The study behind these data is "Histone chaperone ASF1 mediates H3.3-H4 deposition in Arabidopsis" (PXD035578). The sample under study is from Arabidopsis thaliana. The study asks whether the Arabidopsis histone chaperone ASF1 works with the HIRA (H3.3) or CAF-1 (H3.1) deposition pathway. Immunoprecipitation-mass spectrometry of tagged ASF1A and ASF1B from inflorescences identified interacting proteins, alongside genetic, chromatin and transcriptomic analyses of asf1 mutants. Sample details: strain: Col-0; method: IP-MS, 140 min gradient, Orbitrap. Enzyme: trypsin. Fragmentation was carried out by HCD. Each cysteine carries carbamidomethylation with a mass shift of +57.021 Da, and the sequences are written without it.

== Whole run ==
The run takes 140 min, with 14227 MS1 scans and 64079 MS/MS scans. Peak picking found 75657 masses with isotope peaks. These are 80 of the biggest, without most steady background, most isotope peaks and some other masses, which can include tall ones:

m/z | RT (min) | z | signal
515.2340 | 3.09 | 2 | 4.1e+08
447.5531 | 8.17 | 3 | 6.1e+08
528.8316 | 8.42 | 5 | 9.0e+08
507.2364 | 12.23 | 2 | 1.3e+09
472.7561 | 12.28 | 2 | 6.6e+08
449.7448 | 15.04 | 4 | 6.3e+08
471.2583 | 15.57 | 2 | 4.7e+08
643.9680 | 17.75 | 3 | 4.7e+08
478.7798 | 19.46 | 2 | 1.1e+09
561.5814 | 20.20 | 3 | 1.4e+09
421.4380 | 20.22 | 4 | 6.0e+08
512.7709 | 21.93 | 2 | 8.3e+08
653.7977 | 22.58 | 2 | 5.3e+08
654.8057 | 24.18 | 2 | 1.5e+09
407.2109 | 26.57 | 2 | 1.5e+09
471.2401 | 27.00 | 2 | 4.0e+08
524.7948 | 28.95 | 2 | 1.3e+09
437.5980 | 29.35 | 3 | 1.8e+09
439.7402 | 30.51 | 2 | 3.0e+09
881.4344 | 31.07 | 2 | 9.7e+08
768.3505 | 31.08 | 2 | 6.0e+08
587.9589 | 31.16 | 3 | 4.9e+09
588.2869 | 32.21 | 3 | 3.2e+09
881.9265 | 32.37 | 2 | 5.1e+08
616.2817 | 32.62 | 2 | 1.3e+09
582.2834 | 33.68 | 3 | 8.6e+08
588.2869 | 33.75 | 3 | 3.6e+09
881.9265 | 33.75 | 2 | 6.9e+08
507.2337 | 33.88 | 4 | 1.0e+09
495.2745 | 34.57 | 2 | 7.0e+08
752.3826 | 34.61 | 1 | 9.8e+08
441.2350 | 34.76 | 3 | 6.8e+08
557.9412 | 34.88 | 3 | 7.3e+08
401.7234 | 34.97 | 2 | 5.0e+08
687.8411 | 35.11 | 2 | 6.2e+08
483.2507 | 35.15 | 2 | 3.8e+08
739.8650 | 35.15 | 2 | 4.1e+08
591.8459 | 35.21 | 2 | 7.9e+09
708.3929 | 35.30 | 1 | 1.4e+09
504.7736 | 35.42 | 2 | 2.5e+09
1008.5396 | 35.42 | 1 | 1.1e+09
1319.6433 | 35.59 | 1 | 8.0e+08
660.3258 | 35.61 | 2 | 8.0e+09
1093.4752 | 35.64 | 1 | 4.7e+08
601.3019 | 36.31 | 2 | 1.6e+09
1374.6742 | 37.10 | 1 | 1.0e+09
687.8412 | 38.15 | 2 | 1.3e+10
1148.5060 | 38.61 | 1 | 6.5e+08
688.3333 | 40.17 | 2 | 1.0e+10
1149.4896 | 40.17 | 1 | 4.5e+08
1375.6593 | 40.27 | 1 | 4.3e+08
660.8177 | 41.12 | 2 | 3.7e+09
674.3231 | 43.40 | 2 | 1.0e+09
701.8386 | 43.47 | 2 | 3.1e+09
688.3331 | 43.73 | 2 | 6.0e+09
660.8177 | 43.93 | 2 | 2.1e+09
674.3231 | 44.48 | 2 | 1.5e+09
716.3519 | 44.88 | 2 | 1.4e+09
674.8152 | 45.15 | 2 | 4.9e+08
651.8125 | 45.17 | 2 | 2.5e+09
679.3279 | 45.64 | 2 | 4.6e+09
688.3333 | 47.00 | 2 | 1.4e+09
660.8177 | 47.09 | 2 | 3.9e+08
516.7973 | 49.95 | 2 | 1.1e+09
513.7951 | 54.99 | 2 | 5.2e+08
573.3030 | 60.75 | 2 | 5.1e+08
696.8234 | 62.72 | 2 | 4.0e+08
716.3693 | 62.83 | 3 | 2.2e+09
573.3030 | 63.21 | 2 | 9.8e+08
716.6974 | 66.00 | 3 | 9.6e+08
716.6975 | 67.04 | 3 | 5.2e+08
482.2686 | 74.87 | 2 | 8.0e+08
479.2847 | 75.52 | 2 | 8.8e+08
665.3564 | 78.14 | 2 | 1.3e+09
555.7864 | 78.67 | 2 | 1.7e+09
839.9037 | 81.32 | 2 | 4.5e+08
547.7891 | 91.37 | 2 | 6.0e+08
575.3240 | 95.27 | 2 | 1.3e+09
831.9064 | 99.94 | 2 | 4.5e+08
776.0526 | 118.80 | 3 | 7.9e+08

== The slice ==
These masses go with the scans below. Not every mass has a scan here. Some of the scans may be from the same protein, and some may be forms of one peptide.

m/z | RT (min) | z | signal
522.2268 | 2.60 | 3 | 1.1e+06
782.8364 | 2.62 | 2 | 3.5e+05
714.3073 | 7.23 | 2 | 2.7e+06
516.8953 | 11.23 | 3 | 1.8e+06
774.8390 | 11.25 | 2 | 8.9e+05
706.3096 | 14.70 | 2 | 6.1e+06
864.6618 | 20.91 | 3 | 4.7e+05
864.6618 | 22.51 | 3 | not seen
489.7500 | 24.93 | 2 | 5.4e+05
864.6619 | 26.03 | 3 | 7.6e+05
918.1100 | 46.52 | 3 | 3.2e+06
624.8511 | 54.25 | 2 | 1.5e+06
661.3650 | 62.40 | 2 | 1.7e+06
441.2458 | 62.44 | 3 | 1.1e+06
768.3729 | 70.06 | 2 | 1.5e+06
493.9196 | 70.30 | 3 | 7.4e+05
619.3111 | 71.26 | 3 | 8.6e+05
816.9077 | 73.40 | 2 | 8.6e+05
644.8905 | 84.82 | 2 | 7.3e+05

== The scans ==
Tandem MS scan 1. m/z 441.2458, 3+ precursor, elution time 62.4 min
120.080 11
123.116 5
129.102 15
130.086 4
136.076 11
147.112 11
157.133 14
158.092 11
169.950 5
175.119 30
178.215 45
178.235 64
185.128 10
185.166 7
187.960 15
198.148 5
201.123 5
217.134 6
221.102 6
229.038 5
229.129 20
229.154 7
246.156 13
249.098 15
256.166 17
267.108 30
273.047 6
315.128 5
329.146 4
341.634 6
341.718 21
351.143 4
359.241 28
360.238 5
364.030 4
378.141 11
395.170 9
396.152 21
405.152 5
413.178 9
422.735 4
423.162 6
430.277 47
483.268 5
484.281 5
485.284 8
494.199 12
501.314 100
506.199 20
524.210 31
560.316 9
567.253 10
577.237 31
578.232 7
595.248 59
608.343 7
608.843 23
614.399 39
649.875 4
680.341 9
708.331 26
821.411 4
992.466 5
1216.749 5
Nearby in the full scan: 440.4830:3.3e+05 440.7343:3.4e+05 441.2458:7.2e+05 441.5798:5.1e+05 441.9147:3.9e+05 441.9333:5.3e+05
Peak identities:
m/z 175.119: y1
m/z 246.156: y2
m/z 359.241: y3
m/z 430.277: y4
m/z 501.314: y5
m/z 614.399: y6
m/z 267.108: b2
m/z 396.152: b3
m/z 524.210: b4
m/z 595.248: b5
m/z 708.331: b6
m/z 821.411: b7
m/z 158.092: y1-NH3
m/z 229.129: y2-NH3
m/z 249.098: b2-H2O
m/z 378.141: b3-H2O
m/z 506.199: b4-H2O
m/z 577.237: b5-H2O
m/z 567.253: a5
m/z 680.341: a6
m/z 157.133: internal AL-CO
m/z 185.128: internal AL
m/z 256.166: internal IAA
m/z 329.146: internal EQA
m/z 395.170: internal HEQ
Interpretation: EHEQALIAAIAR
Estimated probability: 0.99
Other candidates: none
From: Protein EMSY-LIKE 1 (EML1, Q9C7C4) (or a close relative)

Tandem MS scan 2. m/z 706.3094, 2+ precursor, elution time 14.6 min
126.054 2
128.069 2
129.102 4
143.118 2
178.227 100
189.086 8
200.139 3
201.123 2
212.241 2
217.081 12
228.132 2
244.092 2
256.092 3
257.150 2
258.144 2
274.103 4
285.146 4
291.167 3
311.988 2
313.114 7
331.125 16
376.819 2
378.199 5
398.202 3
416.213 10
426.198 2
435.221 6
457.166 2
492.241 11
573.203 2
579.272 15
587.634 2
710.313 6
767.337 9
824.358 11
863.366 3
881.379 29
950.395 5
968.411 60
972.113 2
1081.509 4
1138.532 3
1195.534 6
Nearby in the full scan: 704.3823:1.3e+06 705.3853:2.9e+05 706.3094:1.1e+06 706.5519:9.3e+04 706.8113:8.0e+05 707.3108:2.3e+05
Peak identities:
m/z 291.167: y3
m/z 378.199: y4
m/z 435.221: y5
m/z 492.241: y6
m/z 579.272: y7
m/z 710.313: y8
m/z 767.337: y9
m/z 824.358: y10
m/z 881.379: y11
m/z 968.411: y12
m/z 1195.534: y15
m/z 217.081: b2
m/z 274.103: b3
m/z 331.125: b4
m/z 129.102: y1-H2O
m/z 863.366: y11-H2O
m/z 950.395: y12-H2O
m/z 256.092: b3-H2O
m/z 313.114: b4-H2O
m/z 426.198: b5-H2O
m/z 189.086: a2
m/z 201.123: internal IS
m/z 244.092: internal EGG
m/z 258.144: internal GIS
Interpretation: SEGGISGGGMSGGSGSK
Estimated probability: 0.99
Other candidates: none
From: Tapetal oleosin GRP-17 (GRP17, Q9LY09)

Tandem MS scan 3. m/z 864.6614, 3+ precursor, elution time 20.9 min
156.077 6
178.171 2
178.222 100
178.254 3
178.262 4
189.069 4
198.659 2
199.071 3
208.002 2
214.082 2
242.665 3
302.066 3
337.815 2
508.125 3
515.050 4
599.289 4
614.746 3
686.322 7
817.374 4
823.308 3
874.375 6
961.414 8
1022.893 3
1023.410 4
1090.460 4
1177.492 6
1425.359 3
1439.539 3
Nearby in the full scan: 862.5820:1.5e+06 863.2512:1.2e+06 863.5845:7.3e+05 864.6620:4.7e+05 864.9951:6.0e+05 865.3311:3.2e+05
Peak identities:
m/z 156.077: y1
m/z 599.289: y7
m/z 686.322: y8
m/z 817.374: y9
m/z 874.375: y10
m/z 961.414: y11
m/z 1090.460: y12
m/z 1177.492: y13
m/z 189.069: b2
Interpretation: GMSGSEGGM(ox)SGSEGGMSESGMSGSGGGKH
Estimated probability: 0.55
Other candidates: GMSGSEGGMSGSEGGM(ox)SESGMSGSGGGKH, 0.25; GM(ox)SGSEGGMSGSEGGMSESGMSGSGGGKH, 0.05
These differ only in where the modification sits.
From: Tapetal oleosin GRP-17 (GRP17, Q9LY09)

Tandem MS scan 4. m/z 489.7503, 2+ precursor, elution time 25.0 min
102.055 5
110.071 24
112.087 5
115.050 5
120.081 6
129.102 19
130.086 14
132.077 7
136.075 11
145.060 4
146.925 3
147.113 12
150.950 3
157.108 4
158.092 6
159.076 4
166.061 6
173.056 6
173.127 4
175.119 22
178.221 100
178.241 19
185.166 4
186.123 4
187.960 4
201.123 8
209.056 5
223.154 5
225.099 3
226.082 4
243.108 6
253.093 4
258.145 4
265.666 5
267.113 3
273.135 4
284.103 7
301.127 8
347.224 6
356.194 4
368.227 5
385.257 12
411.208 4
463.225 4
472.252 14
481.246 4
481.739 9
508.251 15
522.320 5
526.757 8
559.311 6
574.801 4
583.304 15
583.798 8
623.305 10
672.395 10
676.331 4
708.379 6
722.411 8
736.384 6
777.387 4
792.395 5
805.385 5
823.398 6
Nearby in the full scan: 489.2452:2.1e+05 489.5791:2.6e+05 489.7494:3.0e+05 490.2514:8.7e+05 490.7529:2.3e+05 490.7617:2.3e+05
Peak identities:
m/z 147.113: y1
m/z 347.224: y3
m/z 623.305: y5
m/z 736.384: y6
m/z 243.108: b2
m/z 356.194: b3
m/z 129.102: y1-H2O
m/z 130.086: y1-NH3
m/z 559.311: y5-CH4SO
m/z 672.395: y6-CH4SO
m/z 225.099: b2-H2O
m/z 226.082: b2-NH3
m/z 481.246: prec-NH3²⁺
m/z 102.055: immonium E
Interpretation: NQLM(ox)ESLK
Estimated probability: 0.55
Other candidates: none
From: Coatomer subunit delta (At5g05010, Q93Y22), if the peptide is right

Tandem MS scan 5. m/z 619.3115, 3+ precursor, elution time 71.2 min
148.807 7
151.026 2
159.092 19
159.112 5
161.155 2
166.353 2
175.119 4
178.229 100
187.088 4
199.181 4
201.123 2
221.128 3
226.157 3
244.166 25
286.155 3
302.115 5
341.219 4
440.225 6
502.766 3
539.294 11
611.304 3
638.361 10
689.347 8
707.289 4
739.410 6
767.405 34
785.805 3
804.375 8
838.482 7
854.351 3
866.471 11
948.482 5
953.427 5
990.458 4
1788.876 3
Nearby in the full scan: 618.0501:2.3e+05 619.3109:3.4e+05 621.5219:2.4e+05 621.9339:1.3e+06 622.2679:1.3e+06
Peak identities:
m/z 244.166: y2
m/z 689.347: y7
m/z 804.375: y8
m/z 990.458: y9
m/z 440.225: b4
m/z 539.294: b5
m/z 638.361: b6
m/z 767.405: b7
m/z 866.471: b8
m/z 226.157: y2-H2O
m/z 611.304: b11-NH3²⁺
m/z 739.410: a7
m/z 838.482: a8
m/z 286.155: internal VW
m/z 302.115: internal WD
m/z 159.092: immonium W
Interpretation: ARPDVVEVWDATSADPK
Estimated probability: 0.99
Other candidates: none
From: Spliceosome associated protein-like (F17L22.120, Q9SVT1)

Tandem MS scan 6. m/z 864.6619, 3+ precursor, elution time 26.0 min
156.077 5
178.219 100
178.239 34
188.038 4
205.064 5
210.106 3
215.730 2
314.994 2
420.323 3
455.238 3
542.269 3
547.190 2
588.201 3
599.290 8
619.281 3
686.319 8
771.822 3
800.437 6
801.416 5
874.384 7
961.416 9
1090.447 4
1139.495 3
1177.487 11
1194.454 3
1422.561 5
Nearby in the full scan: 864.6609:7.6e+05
Peak identities:
m/z 156.077: y1
m/z 455.238: y5
m/z 542.269: y6
m/z 599.290: y7
m/z 686.319: y8
m/z 874.384: y10
m/z 961.416: y11
m/z 1090.447: y12
m/z 1177.487: y13
m/z 1422.561: y16
m/z 1194.454: y27²⁺
m/z 205.064: b2
Interpretation: GM(ox)SGSEGGMSGSEGGMSESGMSGSGGGKH
Estimated probability: 0.90
Other candidates: none
From: Tapetal oleosin GRP-17 (GRP17, Q9LY09)

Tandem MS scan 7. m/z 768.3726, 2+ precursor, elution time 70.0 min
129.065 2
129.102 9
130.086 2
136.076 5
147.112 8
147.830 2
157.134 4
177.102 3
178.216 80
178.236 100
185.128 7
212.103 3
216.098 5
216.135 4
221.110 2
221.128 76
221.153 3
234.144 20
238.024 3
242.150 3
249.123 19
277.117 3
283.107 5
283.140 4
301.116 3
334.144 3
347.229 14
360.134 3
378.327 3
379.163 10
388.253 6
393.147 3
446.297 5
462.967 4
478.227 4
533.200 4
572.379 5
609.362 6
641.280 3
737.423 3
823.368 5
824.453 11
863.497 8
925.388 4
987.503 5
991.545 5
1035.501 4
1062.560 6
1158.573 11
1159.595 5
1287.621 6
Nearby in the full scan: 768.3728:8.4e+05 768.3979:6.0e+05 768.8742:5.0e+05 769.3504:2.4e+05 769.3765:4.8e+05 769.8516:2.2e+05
Peak identities:
m/z 147.112: y1
m/z 234.144: y2
m/z 347.229: y3
m/z 446.297: y4
m/z 609.362: y5
m/z 737.423: y6
m/z 824.453: y7
m/z 987.503: y8
m/z 1158.573: y10
m/z 1287.621: y11
m/z 249.123: b2
m/z 129.102: y1-H2O
m/z 130.086: y1-NH3
m/z 216.135: y2-H2O
m/z 221.128: a2
m/z 301.116: internal EGN
m/z 379.163: internal YSQ
m/z 478.227: internal SQYV
m/z 136.076: immonium Y
Interpretation: TFEGNYSQYVISK
Estimated probability: 0.99
Other candidates: none
From: ABC transporter F family member 5 (ABCF5, Q9LV93)

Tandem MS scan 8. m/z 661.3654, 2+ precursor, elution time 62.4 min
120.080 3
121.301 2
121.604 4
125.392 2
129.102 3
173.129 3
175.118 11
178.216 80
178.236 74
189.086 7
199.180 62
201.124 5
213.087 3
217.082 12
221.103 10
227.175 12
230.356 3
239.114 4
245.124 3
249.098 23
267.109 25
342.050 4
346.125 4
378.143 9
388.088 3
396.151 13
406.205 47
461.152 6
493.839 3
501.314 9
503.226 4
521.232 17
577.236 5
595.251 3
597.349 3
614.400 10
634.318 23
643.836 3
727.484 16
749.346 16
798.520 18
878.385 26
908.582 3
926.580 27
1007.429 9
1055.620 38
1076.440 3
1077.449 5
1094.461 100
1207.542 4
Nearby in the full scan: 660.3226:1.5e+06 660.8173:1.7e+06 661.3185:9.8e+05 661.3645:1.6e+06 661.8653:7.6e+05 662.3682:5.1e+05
Same neutral mass as scan 1, in a different charge state and at about the same time. Recurring here: scan 1's b2, b3, b5, y1, y5 and y6.
Peak identities:
m/z 175.118: y1
m/z 501.314: y5
m/z 614.400: y6
m/z 727.484: y7
m/z 798.520: y8
m/z 926.580: y9
m/z 1055.620: y10
m/z 267.109: b2
m/z 396.151: b3
m/z 595.251: b5
m/z 249.098: b2-H2O
m/z 378.143: b3-H2O
m/z 577.236: b5-H2O
m/z 239.114: a2
Interpretation: EHEQALIAAIAR
Estimated probability: 0.99
Other candidates: none
From: Protein EMSY-LIKE 1 (EML1, Q9C7C4) (or a close relative)

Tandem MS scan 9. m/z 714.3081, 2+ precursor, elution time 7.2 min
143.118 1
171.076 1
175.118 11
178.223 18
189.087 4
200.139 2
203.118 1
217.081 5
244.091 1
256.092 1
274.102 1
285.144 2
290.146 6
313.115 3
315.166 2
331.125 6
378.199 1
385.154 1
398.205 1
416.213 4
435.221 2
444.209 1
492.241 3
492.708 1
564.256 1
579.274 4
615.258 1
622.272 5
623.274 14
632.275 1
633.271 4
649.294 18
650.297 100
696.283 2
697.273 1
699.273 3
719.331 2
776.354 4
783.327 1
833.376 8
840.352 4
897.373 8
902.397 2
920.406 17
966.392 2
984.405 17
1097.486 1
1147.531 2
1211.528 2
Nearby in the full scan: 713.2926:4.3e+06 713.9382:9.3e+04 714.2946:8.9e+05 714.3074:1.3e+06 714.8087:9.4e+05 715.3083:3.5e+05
Against scan 2, the neutral mass is about 16.00 Da heavier. Recurring here: scan 2's b2, b3, b4, y4, y5, y6 and y7. Shifted by that mass: scan 2's y9 to 783.327, y10 to 840.352, y11 to 897.373, y12 to 984.405, y15 to 1211.528.
Peak identities:
m/z 378.199: y4
m/z 435.221: y5
m/z 492.241: y6
m/z 579.274: y7
m/z 783.327: y9
m/z 840.352: y10
m/z 897.373: y11
m/z 984.405: y12
m/z 492.708: y12²⁺
m/z 1097.486: y13
m/z 1211.528: y15
m/z 217.081: b2
m/z 274.102: b3
m/z 331.125: b4
m/z 444.209: b5
m/z 719.331: y9-CH4SO
m/z 776.354: y10-CH4SO
m/z 833.376: y11-CH4SO
m/z 920.406: y12-CH4SO
m/z 966.392: y12-H2O
m/z 1147.531: y15-CH4SO
m/z 256.092: b3-H2O
m/z 313.115: b4-H2O
m/z 189.087: a2
m/z 416.213: a5
m/z 244.091: internal EGG
m/z 315.166: internal GGIS
Interpretation: SEGGISGGGM(ox)SGGSGSK
Estimated probability: 0.99
Other candidates: none
From: Tapetal oleosin GRP-17 (GRP17, Q9LY09)

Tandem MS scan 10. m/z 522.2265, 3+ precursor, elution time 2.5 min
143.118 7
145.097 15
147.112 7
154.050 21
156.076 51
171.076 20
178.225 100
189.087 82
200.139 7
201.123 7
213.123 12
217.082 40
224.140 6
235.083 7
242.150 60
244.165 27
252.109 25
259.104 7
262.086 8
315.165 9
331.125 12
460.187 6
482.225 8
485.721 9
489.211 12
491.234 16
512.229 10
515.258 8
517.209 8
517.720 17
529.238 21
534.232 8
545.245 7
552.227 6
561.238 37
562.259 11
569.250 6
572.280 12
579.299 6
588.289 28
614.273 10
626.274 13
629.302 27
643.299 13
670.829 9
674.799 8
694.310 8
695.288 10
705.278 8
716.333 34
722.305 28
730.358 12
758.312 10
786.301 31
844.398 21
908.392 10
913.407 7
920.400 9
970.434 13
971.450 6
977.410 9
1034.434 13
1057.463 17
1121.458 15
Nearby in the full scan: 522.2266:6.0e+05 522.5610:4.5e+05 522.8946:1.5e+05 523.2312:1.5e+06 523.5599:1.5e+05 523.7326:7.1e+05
Relative to scan 9, this peptide measures about 137.06 Da heavier. Recurring here: that scan's b2 and b4. Shifted by that mass: scan 9's y4 to 515.258 (y5 here), y5 to 572.280 (y6 here), y6 to 629.302 (y7 here), y7 to 716.333 (y8 here), y9 to 920.400 (y10 here).
Peak identities:
m/z 156.076: y1
m/z 515.258: y5
m/z 572.280: y6
m/z 629.302: y7
m/z 716.333: y8
m/z 920.400: y10
m/z 977.410: y11
m/z 489.211: y11²⁺
m/z 1034.434: y12
m/z 517.720: y12²⁺
m/z 1121.458: y13
m/z 561.238: y13²⁺
m/z 674.799: y16²⁺
m/z 217.082: b2
m/z 331.125: b4
m/z 913.407: y11-CH4SO
m/z 970.434: y12-CH4SO
m/z 485.721: y12-CH4SO²⁺
m/z 1057.463: y13-CH4SO
m/z 529.238: y13-CH4SO²⁺
m/z 552.227: y13-H2O²⁺
m/z 189.087: a2
m/z 259.104: internal SGGG
m/z 262.086: internal GGM(ox)
m/z 315.165: internal GGIS
Interpretation: SEGGISGGGM(ox)SGGSGSKH
Estimated probability: 0.99
Other candidates: none
From: Tapetal oleosin GRP-17 (GRP17, Q9LY09)

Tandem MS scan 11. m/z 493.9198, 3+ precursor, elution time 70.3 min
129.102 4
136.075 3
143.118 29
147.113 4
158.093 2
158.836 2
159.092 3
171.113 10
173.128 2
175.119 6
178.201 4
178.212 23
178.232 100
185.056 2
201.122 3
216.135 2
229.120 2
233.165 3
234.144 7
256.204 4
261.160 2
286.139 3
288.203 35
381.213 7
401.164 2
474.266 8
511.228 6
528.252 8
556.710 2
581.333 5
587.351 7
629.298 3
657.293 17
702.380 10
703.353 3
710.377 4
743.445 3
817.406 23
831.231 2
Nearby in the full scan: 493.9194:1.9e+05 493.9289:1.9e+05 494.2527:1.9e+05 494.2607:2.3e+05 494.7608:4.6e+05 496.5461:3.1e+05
Peak identities:
m/z 147.113: y1
m/z 234.144: y2
m/z 381.213: y3
m/z 581.333: y5
m/z 710.377: y6
m/z 528.252: b4
m/z 657.293: b5
m/z 129.102: y1-H2O
m/z 216.135: y2-H2O
m/z 511.228: b4-NH3
m/z 629.298: a5
Interpretation: QRQDEIESLFSK
Estimated probability: 0.99
Other candidates: none
From: ABC transporter F family member 5 (ABCF5, Q9LV93)
Likely co-fragmented peptide: GLDDIADIR, 2+, precursor 494.26. Ions: b2 171.113, y1 175.119, b3 286.139, y2 288.203, b4 401.164, y4 474.266, y5 587.351, y6 702.380, y7 817.406

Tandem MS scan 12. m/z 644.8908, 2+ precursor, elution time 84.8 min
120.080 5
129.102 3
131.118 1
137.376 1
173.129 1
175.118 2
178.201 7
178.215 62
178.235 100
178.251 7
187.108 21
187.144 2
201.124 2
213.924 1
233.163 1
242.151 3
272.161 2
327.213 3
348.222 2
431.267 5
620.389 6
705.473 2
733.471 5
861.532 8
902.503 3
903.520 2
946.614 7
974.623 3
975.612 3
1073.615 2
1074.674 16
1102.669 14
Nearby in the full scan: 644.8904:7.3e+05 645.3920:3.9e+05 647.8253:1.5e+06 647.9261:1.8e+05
Peak identities:
m/z 187.108: y2
m/z 327.213: b3
m/z 620.389: b6
m/z 733.471: b7
m/z 861.532: b8
m/z 431.267: b8²⁺
m/z 974.623: b9
m/z 1102.669: b10
m/z 705.473: a7
m/z 946.614: a9
m/z 1074.674: a10
Interpretation: GLRPPVLQLQPA
Estimated probability: 0.99
Other candidates: none
From: Probable WRKY transcription factor 19 (WRKY19, Q9SZ67)

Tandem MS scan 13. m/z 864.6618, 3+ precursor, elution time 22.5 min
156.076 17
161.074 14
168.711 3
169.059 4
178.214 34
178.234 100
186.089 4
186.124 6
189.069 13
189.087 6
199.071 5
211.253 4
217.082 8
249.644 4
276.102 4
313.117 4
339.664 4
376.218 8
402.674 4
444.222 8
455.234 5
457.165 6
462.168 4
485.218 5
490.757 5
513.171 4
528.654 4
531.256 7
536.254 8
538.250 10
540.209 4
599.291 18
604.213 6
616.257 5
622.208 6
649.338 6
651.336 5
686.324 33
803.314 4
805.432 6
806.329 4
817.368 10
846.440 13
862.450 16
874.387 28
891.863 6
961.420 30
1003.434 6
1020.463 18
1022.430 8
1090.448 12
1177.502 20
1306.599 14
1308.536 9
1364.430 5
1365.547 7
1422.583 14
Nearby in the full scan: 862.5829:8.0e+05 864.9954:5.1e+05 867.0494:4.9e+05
Same precursor as scan 6, but 4 min earlier. A modification may sit on another residue here, which would move the fragments between the two sites. The peaks in common include that scan's y5, y7, y8, y10, y11, y12, y13 and y16.
Peak identities:
m/z 156.076: y1
m/z 455.234: y5
m/z 599.291: y7
m/z 686.324: y8
m/z 817.368: y9
m/z 874.387: y10
m/z 961.420: y11
m/z 1090.448: y12
m/z 1177.502: y13
m/z 1308.536: y14
m/z 1365.547: y15
m/z 1422.583: y16
m/z 891.863: y20²⁺
m/z 189.069: b2
m/z 276.102: b3
m/z 161.074: a2
Interpretation: GMSGSEGGM(ox)SGSEGGMSESGMSGSGGGKH
Estimated probability: 0.95
Other candidates: none
From: Tapetal oleosin GRP-17 (GRP17, Q9LY09)

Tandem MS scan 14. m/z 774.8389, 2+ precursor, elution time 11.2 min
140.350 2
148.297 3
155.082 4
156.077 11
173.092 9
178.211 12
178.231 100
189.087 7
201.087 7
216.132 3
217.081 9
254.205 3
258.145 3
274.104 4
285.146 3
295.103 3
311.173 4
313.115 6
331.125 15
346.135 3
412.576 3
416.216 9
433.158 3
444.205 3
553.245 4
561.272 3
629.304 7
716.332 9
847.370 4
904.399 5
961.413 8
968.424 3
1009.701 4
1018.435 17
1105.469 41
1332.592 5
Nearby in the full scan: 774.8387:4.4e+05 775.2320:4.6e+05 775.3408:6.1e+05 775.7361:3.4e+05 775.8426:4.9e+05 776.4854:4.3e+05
Compared with scan 10, this peptide measures about 15.99 Da lighter. Shared peaks include that scan's b2, b4, y1, y7 and y8. Moved by the same mass, divided by the ion's charge: that scan's y10 to 904.399, y11 to 961.413, y12 to 1018.435, y13 to 1105.469, y13²⁺ to 553.245.
Peak identities:
m/z 156.077: y1
m/z 629.304: y7
m/z 716.332: y8
m/z 847.370: y9
m/z 904.399: y10
m/z 961.413: y11
m/z 1018.435: y12
m/z 1105.469: y13
m/z 553.245: y13²⁺
m/z 1332.592: y16
m/z 217.081: b2
m/z 274.104: b3
m/z 331.125: b4
m/z 444.205: b5
m/z 313.115: b4-H2O
m/z 189.087: a2
m/z 416.216: a5
m/z 216.132: internal SK
m/z 258.145: internal GIS
Interpretation: SEGGISGGGMSGGSGSKH
Estimated probability: 0.99
Other candidates: none
From: Tapetal oleosin GRP-17 (GRP17, Q9LY09)

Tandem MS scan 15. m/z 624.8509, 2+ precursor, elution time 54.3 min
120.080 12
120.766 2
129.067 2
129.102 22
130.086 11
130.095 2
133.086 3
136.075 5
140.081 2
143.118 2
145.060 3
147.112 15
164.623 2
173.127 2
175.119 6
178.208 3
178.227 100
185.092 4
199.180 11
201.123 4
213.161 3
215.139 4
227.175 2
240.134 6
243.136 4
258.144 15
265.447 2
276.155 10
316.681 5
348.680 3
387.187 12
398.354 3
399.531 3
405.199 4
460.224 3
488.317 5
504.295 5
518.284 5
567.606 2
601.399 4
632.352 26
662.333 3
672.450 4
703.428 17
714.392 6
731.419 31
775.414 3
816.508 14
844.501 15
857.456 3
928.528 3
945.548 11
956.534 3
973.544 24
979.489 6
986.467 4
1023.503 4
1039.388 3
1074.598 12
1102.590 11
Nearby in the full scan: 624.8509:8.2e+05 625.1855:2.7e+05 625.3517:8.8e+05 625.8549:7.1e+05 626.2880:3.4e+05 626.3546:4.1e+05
Peak identities:
m/z 147.112: y1
m/z 276.155: y2
m/z 405.199: y3
m/z 518.284: y4
m/z 504.295: b4
m/z 632.352: b5
m/z 316.681: b5²⁺
m/z 731.419: b6
m/z 844.501: b7
m/z 973.544: b8
m/z 1102.590: b9
m/z 129.102: y1-H2O
m/z 130.086: y1-NH3
m/z 258.144: y2-H2O
m/z 387.187: y3-H2O
m/z 1074.598: y9-H2O
m/z 714.392: b6-NH3
m/z 956.534: b8-NH3
m/z 703.428: a6
m/z 816.508: a7
m/z 945.548: a8
m/z 213.161: internal VL
m/z 215.139: internal LE-CO
m/z 243.136: internal LE
m/z 136.075: immonium Y
Interpretation: RALYQVLEEK
Estimated probability: 0.99
Other candidates: none
From: Spliceosome associated protein-like (F17L22.120, Q9SVT1)

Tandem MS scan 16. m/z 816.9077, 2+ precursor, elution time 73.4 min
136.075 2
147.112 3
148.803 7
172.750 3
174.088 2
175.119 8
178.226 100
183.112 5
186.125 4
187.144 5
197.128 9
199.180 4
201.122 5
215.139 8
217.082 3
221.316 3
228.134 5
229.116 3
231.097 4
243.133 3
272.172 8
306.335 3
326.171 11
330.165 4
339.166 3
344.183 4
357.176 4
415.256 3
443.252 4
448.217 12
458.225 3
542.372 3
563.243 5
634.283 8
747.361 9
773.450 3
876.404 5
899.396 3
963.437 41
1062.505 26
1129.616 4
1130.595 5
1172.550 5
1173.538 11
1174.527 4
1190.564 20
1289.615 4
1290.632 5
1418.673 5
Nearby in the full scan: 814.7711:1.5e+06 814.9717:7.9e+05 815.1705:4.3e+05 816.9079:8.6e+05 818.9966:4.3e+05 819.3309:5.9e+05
Peak identities:
m/z 175.119: y1
m/z 448.217: y4
m/z 563.243: y5
m/z 634.283: y6
m/z 747.361: y7
m/z 876.404: y8
m/z 963.437: y9
m/z 1062.505: y10
m/z 1190.564: y11
m/z 1289.615: y12
m/z 1418.673: y13
m/z 215.139: b2
m/z 344.183: b3
m/z 443.252: b4
m/z 1172.550: y11-H2O
m/z 1173.538: y11-NH3
m/z 197.128: b2-H2O
m/z 326.171: b3-H2O
m/z 187.144: a2
m/z 415.256: a4
m/z 201.122: internal EV-CO
m/z 217.082: internal SE
m/z 228.134: internal VQ
m/z 229.116: internal EV
m/z 231.097: internal TE
m/z 243.133: internal EL
m/z 330.165: internal TEV
m/z 339.166: internal EVQ-H2O
m/z 357.176: internal EVQ
m/z 458.225: internal TEVQ
Interpretation: ITEVQVSELADASDR
Estimated probability: 0.99
Other candidates: none
From: Probable WRKY transcription factor 19 (WRKY19, Q9SZ67)

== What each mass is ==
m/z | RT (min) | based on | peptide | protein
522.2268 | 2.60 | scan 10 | SEGGISGGGM(ox)SGGSGSKH | GRP17
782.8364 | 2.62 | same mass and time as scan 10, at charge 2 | SEGGISGGGM(ox)SGGSGSKH | GRP17
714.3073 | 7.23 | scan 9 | SEGGISGGGM(ox)SGGSGSK | GRP17
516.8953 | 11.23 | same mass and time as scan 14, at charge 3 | SEGGISGGGMSGGSGSKH | GRP17
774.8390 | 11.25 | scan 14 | SEGGISGGGMSGGSGSKH | GRP17
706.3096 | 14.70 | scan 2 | SEGGISGGGMSGGSGSK | GRP17
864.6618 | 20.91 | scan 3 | GMSGSEGGM(ox)SGSEGGMSESGMSGSGGGKH (site uncertain) | GRP17
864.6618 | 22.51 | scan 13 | GMSGSEGGM(ox)SGSEGGMSESGMSGSGGGKH | GRP17
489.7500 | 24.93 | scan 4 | NQLM(ox)ESLK (uncertain) | At5g05010, if the peptide is right
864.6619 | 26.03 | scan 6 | GM(ox)SGSEGGMSGSEGGMSESGMSGSGGGKH | GRP17
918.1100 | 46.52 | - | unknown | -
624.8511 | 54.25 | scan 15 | RALYQVLEEK | F17L22.120
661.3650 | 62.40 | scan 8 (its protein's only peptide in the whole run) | EHEQALIAAIAR | EML1 (or a close relative) (rests on one peptide)
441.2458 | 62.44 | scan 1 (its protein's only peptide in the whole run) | EHEQALIAAIAR | EML1 (or a close relative) (rests on one peptide)
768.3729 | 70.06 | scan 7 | TFEGNYSQYVISK | ABCF5
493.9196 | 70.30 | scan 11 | QRQDEIESLFSK | ABCF5
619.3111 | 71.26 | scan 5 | ARPDVVEVWDATSADPK | F17L22.120
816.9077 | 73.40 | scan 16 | ITEVQVSELADASDR | WRKY19
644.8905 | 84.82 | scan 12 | GLRPPVLQLQPA | WRKY19

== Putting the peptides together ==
- Scans 2, 3, 6, 9, 10, 13 and 14: 3 peptides of Tapetal oleosin GRP-17 (GRP17, Q9LY09). These scans cover residues 402-419 and 492-520 of its 543 residues.
- Scans 5 and 15: 2 peptides of Spliceosome associated protein-like (F17L22.120, Q9SVT1). These scans cover residues 169-185 and 552-561 of its 700 residues.
- Scans 7 and 11: 2 peptides of ABC transporter F family member 5 (ABCF5, Q9LV93). These scans cover residues 60-71 and 336-348 of its 692 residues.
- Scans 12 and 16: 2 peptides of Probable WRKY transcription factor 19 (WRKY19, Q9SZ67). These scans cover residues 608-622 and 1529-1540 of its 1895 residues.